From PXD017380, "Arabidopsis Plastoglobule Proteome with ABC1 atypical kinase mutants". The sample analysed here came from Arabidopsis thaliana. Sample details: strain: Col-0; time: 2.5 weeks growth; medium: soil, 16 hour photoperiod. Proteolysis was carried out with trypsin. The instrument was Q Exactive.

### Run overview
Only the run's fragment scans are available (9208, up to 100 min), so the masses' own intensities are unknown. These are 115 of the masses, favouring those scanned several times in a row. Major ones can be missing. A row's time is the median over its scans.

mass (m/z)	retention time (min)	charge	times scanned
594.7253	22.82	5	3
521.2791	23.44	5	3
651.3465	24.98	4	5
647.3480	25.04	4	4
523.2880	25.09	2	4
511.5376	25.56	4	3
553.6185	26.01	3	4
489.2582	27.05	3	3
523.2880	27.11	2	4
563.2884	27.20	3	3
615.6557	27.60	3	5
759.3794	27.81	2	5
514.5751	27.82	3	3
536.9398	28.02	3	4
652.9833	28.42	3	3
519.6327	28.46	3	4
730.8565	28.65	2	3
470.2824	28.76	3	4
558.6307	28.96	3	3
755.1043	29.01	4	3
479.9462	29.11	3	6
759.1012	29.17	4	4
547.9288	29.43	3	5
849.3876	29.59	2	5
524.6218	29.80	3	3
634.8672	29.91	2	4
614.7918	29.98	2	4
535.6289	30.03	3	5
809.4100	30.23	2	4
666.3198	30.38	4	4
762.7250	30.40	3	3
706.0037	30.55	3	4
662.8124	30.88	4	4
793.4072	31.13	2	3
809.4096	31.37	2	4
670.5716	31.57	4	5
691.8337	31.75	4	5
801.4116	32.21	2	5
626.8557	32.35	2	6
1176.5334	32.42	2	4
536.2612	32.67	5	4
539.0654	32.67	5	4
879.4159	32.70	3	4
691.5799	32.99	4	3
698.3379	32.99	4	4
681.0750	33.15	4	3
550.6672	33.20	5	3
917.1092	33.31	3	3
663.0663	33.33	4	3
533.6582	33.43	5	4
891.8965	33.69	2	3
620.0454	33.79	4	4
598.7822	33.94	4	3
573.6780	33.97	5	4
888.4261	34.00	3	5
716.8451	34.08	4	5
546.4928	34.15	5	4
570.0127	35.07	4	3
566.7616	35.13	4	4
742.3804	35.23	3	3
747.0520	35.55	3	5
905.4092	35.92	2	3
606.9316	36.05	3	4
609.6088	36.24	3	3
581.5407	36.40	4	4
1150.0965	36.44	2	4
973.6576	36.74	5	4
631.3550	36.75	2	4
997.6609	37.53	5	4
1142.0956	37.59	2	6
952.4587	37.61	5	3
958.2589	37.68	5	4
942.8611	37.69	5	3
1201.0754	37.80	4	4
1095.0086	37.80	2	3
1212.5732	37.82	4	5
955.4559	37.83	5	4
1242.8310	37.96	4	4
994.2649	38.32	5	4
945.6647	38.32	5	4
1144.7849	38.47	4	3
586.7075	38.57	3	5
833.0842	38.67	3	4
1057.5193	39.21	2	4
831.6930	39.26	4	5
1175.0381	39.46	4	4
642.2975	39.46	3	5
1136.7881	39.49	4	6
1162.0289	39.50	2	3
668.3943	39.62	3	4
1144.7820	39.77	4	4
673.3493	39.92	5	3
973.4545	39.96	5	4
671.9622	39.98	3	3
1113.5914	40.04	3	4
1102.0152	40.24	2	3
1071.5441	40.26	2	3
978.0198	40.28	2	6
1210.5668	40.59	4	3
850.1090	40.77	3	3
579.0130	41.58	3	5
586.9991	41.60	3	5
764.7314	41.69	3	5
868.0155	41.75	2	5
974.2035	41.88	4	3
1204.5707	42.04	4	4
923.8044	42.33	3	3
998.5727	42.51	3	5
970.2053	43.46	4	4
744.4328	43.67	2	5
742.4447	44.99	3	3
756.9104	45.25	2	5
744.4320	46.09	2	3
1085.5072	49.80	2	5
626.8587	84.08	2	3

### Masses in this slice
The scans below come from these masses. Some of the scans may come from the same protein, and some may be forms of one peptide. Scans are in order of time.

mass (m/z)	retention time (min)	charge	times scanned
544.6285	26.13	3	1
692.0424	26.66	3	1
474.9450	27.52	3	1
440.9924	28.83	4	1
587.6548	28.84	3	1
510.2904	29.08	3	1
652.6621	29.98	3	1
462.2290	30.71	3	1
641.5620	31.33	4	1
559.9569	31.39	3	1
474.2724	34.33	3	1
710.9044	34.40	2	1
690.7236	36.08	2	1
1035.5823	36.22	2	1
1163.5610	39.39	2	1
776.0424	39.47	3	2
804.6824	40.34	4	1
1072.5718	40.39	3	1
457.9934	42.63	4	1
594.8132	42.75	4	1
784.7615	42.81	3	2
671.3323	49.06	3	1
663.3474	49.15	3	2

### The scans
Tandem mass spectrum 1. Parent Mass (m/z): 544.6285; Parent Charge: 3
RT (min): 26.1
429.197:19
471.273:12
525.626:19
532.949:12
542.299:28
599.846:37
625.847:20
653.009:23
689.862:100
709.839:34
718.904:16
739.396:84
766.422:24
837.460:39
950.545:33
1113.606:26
Peaks accounted for: 766.422: y6 | 837.460: y7 | 950.545: y8 | 1113.606: y9 | 689.862: y12^2+ | 739.396: y13^2+
Proposed peptides:
1. GPVGAHYLASKYNVR [very high]
Source protein: Glucose-6-phosphate 1-dehydrogenase 1, chloroplastic (G6PD1, Q43727)

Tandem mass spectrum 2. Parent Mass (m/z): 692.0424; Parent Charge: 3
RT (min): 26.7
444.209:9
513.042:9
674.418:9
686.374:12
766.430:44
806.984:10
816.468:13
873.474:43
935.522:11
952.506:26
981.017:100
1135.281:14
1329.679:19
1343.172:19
Peaks accounted for: 674.418: y6 | 766.430: y14^2+ | 873.474: y16^2+ | 952.506: y18^2+ | 981.017: y19^2+ | 444.209: b5 | 686.374: parent-NH3^3+
Proposed peptides:
1. LGGTDVGSVNKDKEVTEVVK [high]
Source protein: hypothetical protein (AT9943_LOCUS7348, A0A7G2E814)

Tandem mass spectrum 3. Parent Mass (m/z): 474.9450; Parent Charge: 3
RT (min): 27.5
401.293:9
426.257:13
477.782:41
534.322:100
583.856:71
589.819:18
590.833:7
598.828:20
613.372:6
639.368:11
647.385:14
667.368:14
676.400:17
Peaks accounted for: 401.293: y3 | 613.372: y5 | 477.782: y8^2+ | 534.322: y9^2+ | 583.856: y10^2+ | 676.400: y12^2+ | 639.368: y11-NH3^2+
Proposed peptides:
1. AGQVLANRPDIIR [very high]
Source protein: Protein ACTIVITY OF BC1 COMPLEX KINASE 1, chloroplastic (ABC1K1, Q8RWG1)

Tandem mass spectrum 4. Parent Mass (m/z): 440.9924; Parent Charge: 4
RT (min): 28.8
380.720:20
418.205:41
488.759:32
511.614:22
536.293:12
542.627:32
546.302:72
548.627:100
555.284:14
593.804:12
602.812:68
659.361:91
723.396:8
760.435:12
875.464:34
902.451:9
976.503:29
Peaks accounted for: 418.205: y4 | 546.302: y5 | 760.435: y7 | 380.720: y7^2+ | 875.464: y8 | 976.503: y9 | 488.759: y9^2+ | 602.812: y11^2+ | 659.361: y12^2+ | 723.396: y13^2+ | 511.614: y14^3+ | 536.293: y10-H2O^2+ | 593.804: y11-H2O^2+
Proposed peptides:
1. VESKLDLTDTIKDGAR [very high]
Source protein: Protein ACTIVITY OF BC1 COMPLEX KINASE 1, chloroplastic (ABC1K1, Q8RWG1)

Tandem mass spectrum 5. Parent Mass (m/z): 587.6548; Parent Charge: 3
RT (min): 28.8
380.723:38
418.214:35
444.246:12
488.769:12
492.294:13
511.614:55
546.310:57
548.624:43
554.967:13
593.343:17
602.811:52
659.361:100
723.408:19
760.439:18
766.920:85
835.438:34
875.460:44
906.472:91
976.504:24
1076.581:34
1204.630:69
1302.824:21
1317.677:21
The same neutral mass as scan 4, in a different charge state and at about the same time. Shared peaks include scan 4's y7, y7^2+, y8, y9, y11^2+, y12^2+, y13^2+ and y14^3+.
Peaks accounted for: 418.214: y4 | 546.310: y5 | 760.439: y7 | 380.723: y7^2+ | 875.460: y8 | 976.504: y9 | 1204.630: y11 | 602.811: y11^2+ | 1317.677: y12 | 659.361: y12^2+ | 723.408: y13^2+ | 766.920: y14^2+ | 511.614: y14^3+ | 444.246: b4
Proposed peptides:
1. VESKLDLTDTIKDGAR [very high]
Source protein: Protein ACTIVITY OF BC1 COMPLEX KINASE 1, chloroplastic (ABC1K1, Q8RWG1)

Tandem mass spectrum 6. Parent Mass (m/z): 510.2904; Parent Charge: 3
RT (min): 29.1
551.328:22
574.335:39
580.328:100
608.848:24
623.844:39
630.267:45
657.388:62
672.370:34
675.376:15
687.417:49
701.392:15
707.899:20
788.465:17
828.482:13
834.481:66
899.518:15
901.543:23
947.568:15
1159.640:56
Peaks accounted for: 574.335: y5 | 687.417: y6 | 834.481: y7 | 947.568: y8 | 1159.640: y10 | 580.328: y10^2+ | 623.844: y11^2+ | 672.370: y12^2+
Proposed peptides:
1. GKPSPDIFLEAAKR [very high]
Source protein: Bifunctional riboflavin kinase/FMN phosphatase (FHY, Q84MD8)

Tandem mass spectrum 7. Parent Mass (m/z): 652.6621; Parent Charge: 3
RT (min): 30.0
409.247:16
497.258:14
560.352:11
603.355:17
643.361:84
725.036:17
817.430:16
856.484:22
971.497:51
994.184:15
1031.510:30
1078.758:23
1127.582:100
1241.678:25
Peaks accounted for: 409.247: y3 | 643.361: y5 | 856.484: y7 | 971.497: y8 | 1127.582: y10 | 497.258: int(VPHY)
Proposed peptides:
1. VQEAAGC(cam)LGVDNVPHYVK [high]
Source protein: Probable 2-carboxy-D-arabinitol-1-phosphatase (At5g22620, Q9FNJ9)

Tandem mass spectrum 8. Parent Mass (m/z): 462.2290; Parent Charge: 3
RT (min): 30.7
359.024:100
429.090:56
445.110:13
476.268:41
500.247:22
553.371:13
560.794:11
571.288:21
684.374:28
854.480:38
Peaks accounted for: 500.247: y4 | 571.288: y5 | 684.374: y6 | 854.480: y8 | 476.268: y9^2+ | 560.794: y10-NH3^2+
Proposed peptides:
1. SC(cam)WPGILAHESK [high]
Source protein: Probable 2-carboxy-D-arabinitol-1-phosphatase (At5g22620, Q9FNJ9)

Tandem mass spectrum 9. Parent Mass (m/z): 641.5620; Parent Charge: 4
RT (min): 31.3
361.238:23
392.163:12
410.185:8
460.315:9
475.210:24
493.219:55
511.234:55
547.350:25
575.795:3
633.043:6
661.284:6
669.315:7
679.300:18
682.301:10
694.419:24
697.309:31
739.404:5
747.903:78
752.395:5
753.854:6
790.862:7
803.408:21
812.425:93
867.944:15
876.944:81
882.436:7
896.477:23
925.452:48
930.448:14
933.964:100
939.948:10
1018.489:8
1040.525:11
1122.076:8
Peaks accounted for: 460.315: y4 | 547.350: y5 | 694.419: y6 | 896.477: y8 | 1040.525: y10 | 747.903: y14^2+ | 812.425: y15^2+ | 876.944: y16^2+ | 933.964: y17^2+ | 410.185: b4 | 511.234: b5 | 697.309: b6 | 790.862: b14^2+ | 575.795: y11-H2O^2+ | 803.408: y15-H2O^2+ | 867.944: y16-H2O^2+ | 925.452: y17-NH3^2+ | 1018.489: y18-NH3^2+ | 392.163: b4-H2O | 493.219: b5-H2O | 679.300: b6-H2O | 753.854: b13-NH3^2+ | 669.315: a6
Proposed peptides:
1. HGQSTWNEEGRIQGSSDFSVLTK [very high]
Source protein: Probable 2-carboxy-D-arabinitol-1-phosphatase (At5g22620, Q9FNJ9)

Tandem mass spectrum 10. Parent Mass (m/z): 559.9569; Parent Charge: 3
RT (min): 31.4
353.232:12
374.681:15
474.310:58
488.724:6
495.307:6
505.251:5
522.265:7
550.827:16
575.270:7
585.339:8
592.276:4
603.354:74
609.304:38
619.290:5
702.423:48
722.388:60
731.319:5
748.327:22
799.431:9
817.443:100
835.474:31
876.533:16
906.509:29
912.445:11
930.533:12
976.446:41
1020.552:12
Peaks accounted for: 474.310: y4 | 603.354: y5 | 702.423: y6 | 817.443: y7 | 930.533: y8 | 505.251: b4 | 619.290: b5 | 748.327: b6 | 976.446: b8 | 488.724: b8^2+ | 585.339: y5-H2O | 799.431: y7-H2O | 731.319: b6-NH3 | 912.445: b8-CH4SO
Proposed peptides:
1. TKQM(ox)NELDVESVLR [very high]
Source protein: Probable 2-carboxy-D-arabinitol-1-phosphatase (At5g22620, Q9FNJ9)

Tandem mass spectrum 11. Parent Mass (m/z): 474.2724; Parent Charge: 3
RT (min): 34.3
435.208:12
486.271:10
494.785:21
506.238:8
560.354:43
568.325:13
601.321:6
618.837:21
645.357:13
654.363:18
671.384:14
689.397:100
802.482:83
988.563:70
Peaks accounted for: 560.354: y5 | 689.397: y6 | 802.482: y7 | 988.563: y8 | 494.785: y8^2+ | 568.325: y9^2+ | 654.363: y11^2+ | 671.384: y6-H2O | 486.271: y8-NH3^2+ | 645.357: y11-H2O^2+ | 601.321: b5-H2O | 435.208: int(TFW) | 506.238: int(ATFW)
Proposed peptides:
1. IATFWIESGRLK [very high]
Source protein: Monodehydroascorbate reductase, chloroplastic/mitochondrial (MDAR5, P92947)

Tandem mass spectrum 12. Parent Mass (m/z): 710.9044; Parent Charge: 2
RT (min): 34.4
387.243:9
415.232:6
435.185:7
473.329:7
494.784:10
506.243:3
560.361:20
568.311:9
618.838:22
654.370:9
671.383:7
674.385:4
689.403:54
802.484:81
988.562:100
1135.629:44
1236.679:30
Same neutral mass as scan 11, in a different charge state and at about the same time. Shared peaks include that scan's y5, y6, y7, y8, y8^2+, y9^2+ and y11^2+.
Peaks accounted for: 560.361: y5 | 689.403: y6 | 802.484: y7 | 988.562: y8 | 494.784: y8^2+ | 1135.629: y9 | 568.311: y9^2+ | 1236.679: y10 | 618.838: y10^2+ | 654.370: y11^2+ | 671.383: y6-H2O | 415.232: b4-H2O | 506.243: int(ATFW)
Proposed peptides:
1. IATFWIESGRLK [very high]
Source protein: Monodehydroascorbate reductase, chloroplastic/mitochondrial (MDAR5, P92947)

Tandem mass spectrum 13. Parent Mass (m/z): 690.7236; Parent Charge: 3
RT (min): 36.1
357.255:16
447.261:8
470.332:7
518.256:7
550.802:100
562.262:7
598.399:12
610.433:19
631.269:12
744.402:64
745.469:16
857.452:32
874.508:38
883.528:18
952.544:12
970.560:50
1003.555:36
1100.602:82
Peaks accounted for: 357.255: y3 | 470.332: y4 | 598.399: y5 | 745.469: y6 | 874.508: y7 | 1003.555: y8 | 1100.602: y9 | 550.802: y9^2+ | 610.433: b6 | 883.528: b9 | 970.560: b10 | 857.452: b16^2+ | 952.544: b10-H2O
Proposed peptides:
1. LKGVLVESGSPEEFQLLPK [very high]
Source protein: Monodehydroascorbate reductase, chloroplastic/mitochondrial (MDAR5, P92947)

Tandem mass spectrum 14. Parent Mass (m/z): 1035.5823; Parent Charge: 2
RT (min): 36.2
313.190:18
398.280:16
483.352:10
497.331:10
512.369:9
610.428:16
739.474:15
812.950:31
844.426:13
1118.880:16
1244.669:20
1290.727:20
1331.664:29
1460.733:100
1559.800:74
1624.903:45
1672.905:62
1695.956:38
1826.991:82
Peaks accounted for: 1244.669: y11 | 1331.664: y12 | 1460.733: y13 | 1559.800: y14 | 1672.905: y15 | 398.280: b4 | 610.428: b6 | 739.474: b7 | 1826.991: b17
Proposed peptides:
1. LKGVLVESGSPEEFQLLPK [high]
Source protein: Monodehydroascorbate reductase, chloroplastic/mitochondrial (MDAR5, P92947)

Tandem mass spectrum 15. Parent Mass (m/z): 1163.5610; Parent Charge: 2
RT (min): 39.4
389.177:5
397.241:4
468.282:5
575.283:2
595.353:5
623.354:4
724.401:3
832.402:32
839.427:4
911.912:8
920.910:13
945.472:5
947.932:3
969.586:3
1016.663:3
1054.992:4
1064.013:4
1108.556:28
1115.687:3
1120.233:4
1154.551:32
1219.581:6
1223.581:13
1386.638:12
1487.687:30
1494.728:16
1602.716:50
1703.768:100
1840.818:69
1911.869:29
Peaks accounted for: 832.402: y6 | 945.472: y7 | 1108.556: y8 | 1223.581: y9 | 1386.638: y10 | 1487.687: y11 | 1602.716: y12 | 1703.768: y13 | 1840.818: y14 | 920.910: y14^2+ | 1911.869: y15 | 623.354: b6 | 724.401: b7 | 839.427: b8 | 1494.728: b13 | 911.912: y14-H2O^2+ | 947.932: y15-NH3^2+ | 1054.992: y17-NH3^2+ | 397.241: b4-H2O | 468.282: b5-H2O | 1154.551: parent-H2O^2+
Proposed peptides:
1. SLLTAHTDTYDYLPYFYSR [very high]
Source protein: Monodehydroascorbate reductase, chloroplastic/mitochondrial (MDAR5, P92947)

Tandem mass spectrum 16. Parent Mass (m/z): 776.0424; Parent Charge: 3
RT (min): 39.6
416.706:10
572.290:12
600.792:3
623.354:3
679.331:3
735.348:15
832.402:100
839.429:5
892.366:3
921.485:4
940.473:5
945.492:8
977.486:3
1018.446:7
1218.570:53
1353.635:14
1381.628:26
Same neutral mass as scan 15, in a different charge state and at about the same time. Recurring here: scan 15's b6, b8, y6 and y7.
Peaks accounted for: 572.290: y4 | 735.348: y5 | 832.402: y6 | 416.706: y6^2+ | 945.492: y7 | 623.354: b6 | 839.429: b8 | 940.473: b9 | 1218.570: b11 | 1381.628: b12 | 600.792: b11-H2O^2+ | 1353.635: a12
Proposed peptides:
1. SLLTAHTDTYDYLPYFYSR [high]
Source protein: Monodehydroascorbate reductase, chloroplastic/mitochondrial (MDAR5, P92947)

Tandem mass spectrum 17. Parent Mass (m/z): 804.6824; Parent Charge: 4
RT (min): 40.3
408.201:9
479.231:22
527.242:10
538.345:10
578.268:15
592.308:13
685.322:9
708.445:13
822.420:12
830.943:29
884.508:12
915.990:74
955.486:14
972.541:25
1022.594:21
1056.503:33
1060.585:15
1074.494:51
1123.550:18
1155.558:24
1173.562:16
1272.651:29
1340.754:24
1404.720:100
Peaks accounted for: 479.231: y4 | 592.308: y5 | 1123.550: y10 | 1404.720: y13 | 830.943: y16^2+ | 915.990: y18^2+ | 972.541: y19^2+ | 1074.494: b11 | 1173.562: b12 | 1272.651: b13 | 822.420: y16-NH3^2+ | 527.242: b6-H2O | 1056.503: b11-H2O | 1155.558: b12-H2O
Proposed peptides:
1. LADGSTIEADTVVIGIGAKPAIGPFETLAM(ox)NK [high]
Source protein: Monodehydroascorbate reductase, chloroplastic/mitochondrial (MDAR5, P92947)

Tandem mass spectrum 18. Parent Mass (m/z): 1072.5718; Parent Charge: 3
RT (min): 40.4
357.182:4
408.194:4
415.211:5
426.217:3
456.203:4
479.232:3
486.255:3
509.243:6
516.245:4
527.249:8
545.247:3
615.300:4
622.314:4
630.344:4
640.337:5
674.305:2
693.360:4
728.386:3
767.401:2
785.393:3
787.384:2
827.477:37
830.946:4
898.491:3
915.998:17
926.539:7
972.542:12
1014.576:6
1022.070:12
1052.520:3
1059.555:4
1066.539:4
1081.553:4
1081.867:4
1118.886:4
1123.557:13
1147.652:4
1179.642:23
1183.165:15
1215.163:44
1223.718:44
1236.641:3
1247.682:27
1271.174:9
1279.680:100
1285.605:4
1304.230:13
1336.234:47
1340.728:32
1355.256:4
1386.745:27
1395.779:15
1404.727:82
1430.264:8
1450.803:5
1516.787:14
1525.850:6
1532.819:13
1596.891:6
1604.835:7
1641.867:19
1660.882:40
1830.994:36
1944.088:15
The same neutral mass as scan 17, at another charge and at about the same time. The peaks in common include that scan's y4, y10, y13, y16^2+, y18^2+ and y19^2+.
Peaks accounted for: 408.194: y3 | 479.232: y4 | 693.360: y6 | 1066.539: y9 | 1123.557: y10 | 1236.641: y11 | 1404.727: y13 | 1532.819: y14 | 1660.882: y16 | 830.946: y16^2+ | 1830.994: y18 | 915.998: y18^2+ | 1944.088: y19 | 972.542: y19^2+ | 1022.070: y20^2+ | 1179.642: y23^2+ | 1215.163: y24^2+ | 1279.680: y25^2+ | 1336.234: y26^2+ | 1386.745: y27^2+ | 1430.264: y28^2+ | 357.182: b4 | 545.247: b6 | 787.384: b8 | 1059.555: y10-CH4SO | 1340.728: y13-CH4SO | 1596.891: y16-CH4SO | 1147.652: y23-CH4SO^2+ | 1183.165: y24-CH4SO^2+ | 1247.682: y25-CH4SO^2+ | 1271.174: y25-NH3^2+ | 1304.230: y26-CH4SO^2+ | 527.249: b6-H2O | 640.337: b7-H2O | 1395.779: b29-H2O^2+
Proposed peptides:
1. LADGSTIEADTVVIGIGAKPAIGPFETLAM(ox)NK [very high]
Source protein: Monodehydroascorbate reductase, chloroplastic/mitochondrial (MDAR5, P92947)

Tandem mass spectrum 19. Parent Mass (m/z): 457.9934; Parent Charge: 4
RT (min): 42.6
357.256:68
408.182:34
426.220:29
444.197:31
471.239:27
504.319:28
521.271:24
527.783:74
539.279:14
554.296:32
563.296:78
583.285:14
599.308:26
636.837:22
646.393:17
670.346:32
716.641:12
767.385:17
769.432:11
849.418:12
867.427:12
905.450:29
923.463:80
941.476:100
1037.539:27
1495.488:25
Peaks accounted for: nothing assigned
Proposed peptides: no reliable match

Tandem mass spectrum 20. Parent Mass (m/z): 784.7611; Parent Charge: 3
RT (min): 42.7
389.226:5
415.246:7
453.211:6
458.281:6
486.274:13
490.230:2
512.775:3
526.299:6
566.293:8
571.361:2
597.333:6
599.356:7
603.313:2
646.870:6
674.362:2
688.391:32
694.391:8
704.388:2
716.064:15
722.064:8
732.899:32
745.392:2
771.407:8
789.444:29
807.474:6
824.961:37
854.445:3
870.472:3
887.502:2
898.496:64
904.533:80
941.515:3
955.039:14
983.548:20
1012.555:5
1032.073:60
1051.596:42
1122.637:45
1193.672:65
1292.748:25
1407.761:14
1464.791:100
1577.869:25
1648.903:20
Peaks accounted for: 453.211: y3 | 566.293: y4 | 694.391: y5 | 807.474: y6 | 904.533: y7 | 1051.596: y8 | 526.299: y8^2+ | 1122.637: y9 | 1193.672: y10 | 597.333: y10^2+ | 1292.748: y11 | 646.870: y11^2+ | 1407.761: y12 | 704.388: y12^2+ | 1464.791: y13 | 732.899: y13^2+ | 1577.869: y14 | 789.444: y14^2+ | 1648.903: y15 | 824.961: y15^2+ | 898.496: y16^2+ | 955.039: y17^2+ | 983.548: y18^2+ | 722.064: y20^3+ | 1032.073: b20^2+ | 887.502: y7-NH3 | 870.472: b9-H2O | 486.274: int(PGIFA) | 599.356: int(PGIFAI)
Proposed peptides:
1. TSTPGIFAIGDVAAFPLKIYDR [very high]
Source protein: Monodehydroascorbate reductase, chloroplastic/mitochondrial (MDAR5, P92947)

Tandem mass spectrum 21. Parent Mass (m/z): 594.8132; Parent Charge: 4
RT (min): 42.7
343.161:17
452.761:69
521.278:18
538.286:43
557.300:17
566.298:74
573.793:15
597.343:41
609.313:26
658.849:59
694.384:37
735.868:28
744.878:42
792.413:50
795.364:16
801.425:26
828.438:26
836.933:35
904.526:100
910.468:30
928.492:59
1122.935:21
Peaks accounted for: nothing assigned
Proposed peptides: no confident match

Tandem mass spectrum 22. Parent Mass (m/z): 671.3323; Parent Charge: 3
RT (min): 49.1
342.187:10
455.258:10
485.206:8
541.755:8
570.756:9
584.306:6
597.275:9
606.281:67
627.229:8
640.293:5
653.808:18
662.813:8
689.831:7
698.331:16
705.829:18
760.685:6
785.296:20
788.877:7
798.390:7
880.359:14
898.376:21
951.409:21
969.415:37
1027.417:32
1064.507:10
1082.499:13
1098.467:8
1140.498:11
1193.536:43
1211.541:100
Peaks accounted for: 898.376: b9 | 969.415: b10 | 1082.499: b11 | 1211.541: b12 | 880.359: b9-H2O | 951.409: b10-H2O | 1193.536: b12-H2O
Proposed peptides:
1. LASASSVEEALEIAQAALQS plus an aluminium ion in place of three protons (+23.958 Da), site not determined [low]
Source protein: Monodehydroascorbate reductase, chloroplastic/mitochondrial (MDAR5, P92947), if the peptide is right

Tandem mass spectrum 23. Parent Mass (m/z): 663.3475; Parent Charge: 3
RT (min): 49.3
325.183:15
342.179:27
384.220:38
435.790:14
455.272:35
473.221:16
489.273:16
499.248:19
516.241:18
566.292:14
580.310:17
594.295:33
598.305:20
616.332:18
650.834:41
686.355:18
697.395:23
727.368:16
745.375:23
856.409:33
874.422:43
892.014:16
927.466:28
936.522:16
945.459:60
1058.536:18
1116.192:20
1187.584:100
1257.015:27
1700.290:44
Peaks accounted for: 489.273: y5 | 616.332: b7 | 745.375: b8 | 874.422: b9 | 945.459: b10 | 1058.536: b11 | 1187.584: b12 | 325.183: b4-H2O | 499.248: b6-H2O | 727.368: b8-H2O | 856.409: b9-H2O | 342.179: int(AQAA)
Proposed peptides:
1. LASASSVEEALEIAQAALQS [high]
Source protein: Monodehydroascorbate reductase, chloroplastic/mitochondrial (MDAR5, P92947)

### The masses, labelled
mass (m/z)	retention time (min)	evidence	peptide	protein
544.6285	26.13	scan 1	GPVGAHYLASKYNVR	G6PD1
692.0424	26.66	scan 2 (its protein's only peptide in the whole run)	LGGTDVGSVNKDKEVTEVVK	hypothetical protein (A0A7G2E814) (rests on one peptide)
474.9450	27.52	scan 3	AGQVLANRPDIIR	ABC1K1
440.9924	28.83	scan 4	VESKLDLTDTIKDGAR	ABC1K1
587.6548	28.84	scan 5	VESKLDLTDTIKDGAR	ABC1K1
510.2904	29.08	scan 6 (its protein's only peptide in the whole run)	GKPSPDIFLEAAKR	FHY (rests on one peptide)
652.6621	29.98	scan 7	VQEAAGC(cam)LGVDNVPHYVK	At5g22620
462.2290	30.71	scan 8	SC(cam)WPGILAHESK	At5g22620
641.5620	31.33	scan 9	HGQSTWNEEGRIQGSSDFSVLTK	At5g22620
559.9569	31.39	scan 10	TKQM(ox)NELDVESVLR	At5g22620
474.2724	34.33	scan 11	IATFWIESGRLK	MDAR5
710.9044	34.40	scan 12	IATFWIESGRLK	MDAR5
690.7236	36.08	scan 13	LKGVLVESGSPEEFQLLPK	MDAR5
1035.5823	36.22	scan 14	LKGVLVESGSPEEFQLLPK	MDAR5
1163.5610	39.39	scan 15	SLLTAHTDTYDYLPYFYSR	MDAR5
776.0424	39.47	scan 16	SLLTAHTDTYDYLPYFYSR	MDAR5
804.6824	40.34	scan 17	LADGSTIEADTVVIGIGAKPAIGPFETLAM(ox)NK	MDAR5
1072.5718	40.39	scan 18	LADGSTIEADTVVIGIGAKPAIGPFETLAM(ox)NK	MDAR5
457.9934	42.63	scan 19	unlabelled	-
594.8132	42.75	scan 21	unlabelled	-
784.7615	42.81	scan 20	TSTPGIFAIGDVAAFPLKIYDR	MDAR5
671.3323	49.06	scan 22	LASASSVEEALEIAQAALQS, carrying an aluminium ion in place of three protons (+23.958 Da) at an undetermined site (only a guess)	MDAR5, if the peptide is right
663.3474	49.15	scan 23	LASASSVEEALEIAQAALQS	MDAR5

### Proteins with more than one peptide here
- Scans 3, 4 and 5: 2 peptides of Protein ACTIVITY OF BC1 COMPLEX KINASE 1, chloroplastic (ABC1K1, Q8RWG1). These scans cover residues 184-196 and 597-612 of its 682 residues.
- Scans 7, 8, 9 and 10: 4 peptides of Probable 2-carboxy-D-arabinitol-1-phosphatase (At5g22620, Q9FNJ9). These scans cover residues 55-77, 178-189 and 335-366 of its 482 residues.
- Scans 11, 12, 13, 14, 15, 16, 17, 18, 20 and 23: 6 peptides of Monodehydroascorbate reductase, chloroplastic/mitochondrial (MDAR5, P92947). These scans cover residues 297-328, 341-362, 382-400, 433-461 and 474-493 of its 493 residues. Scan 22 may belong here too.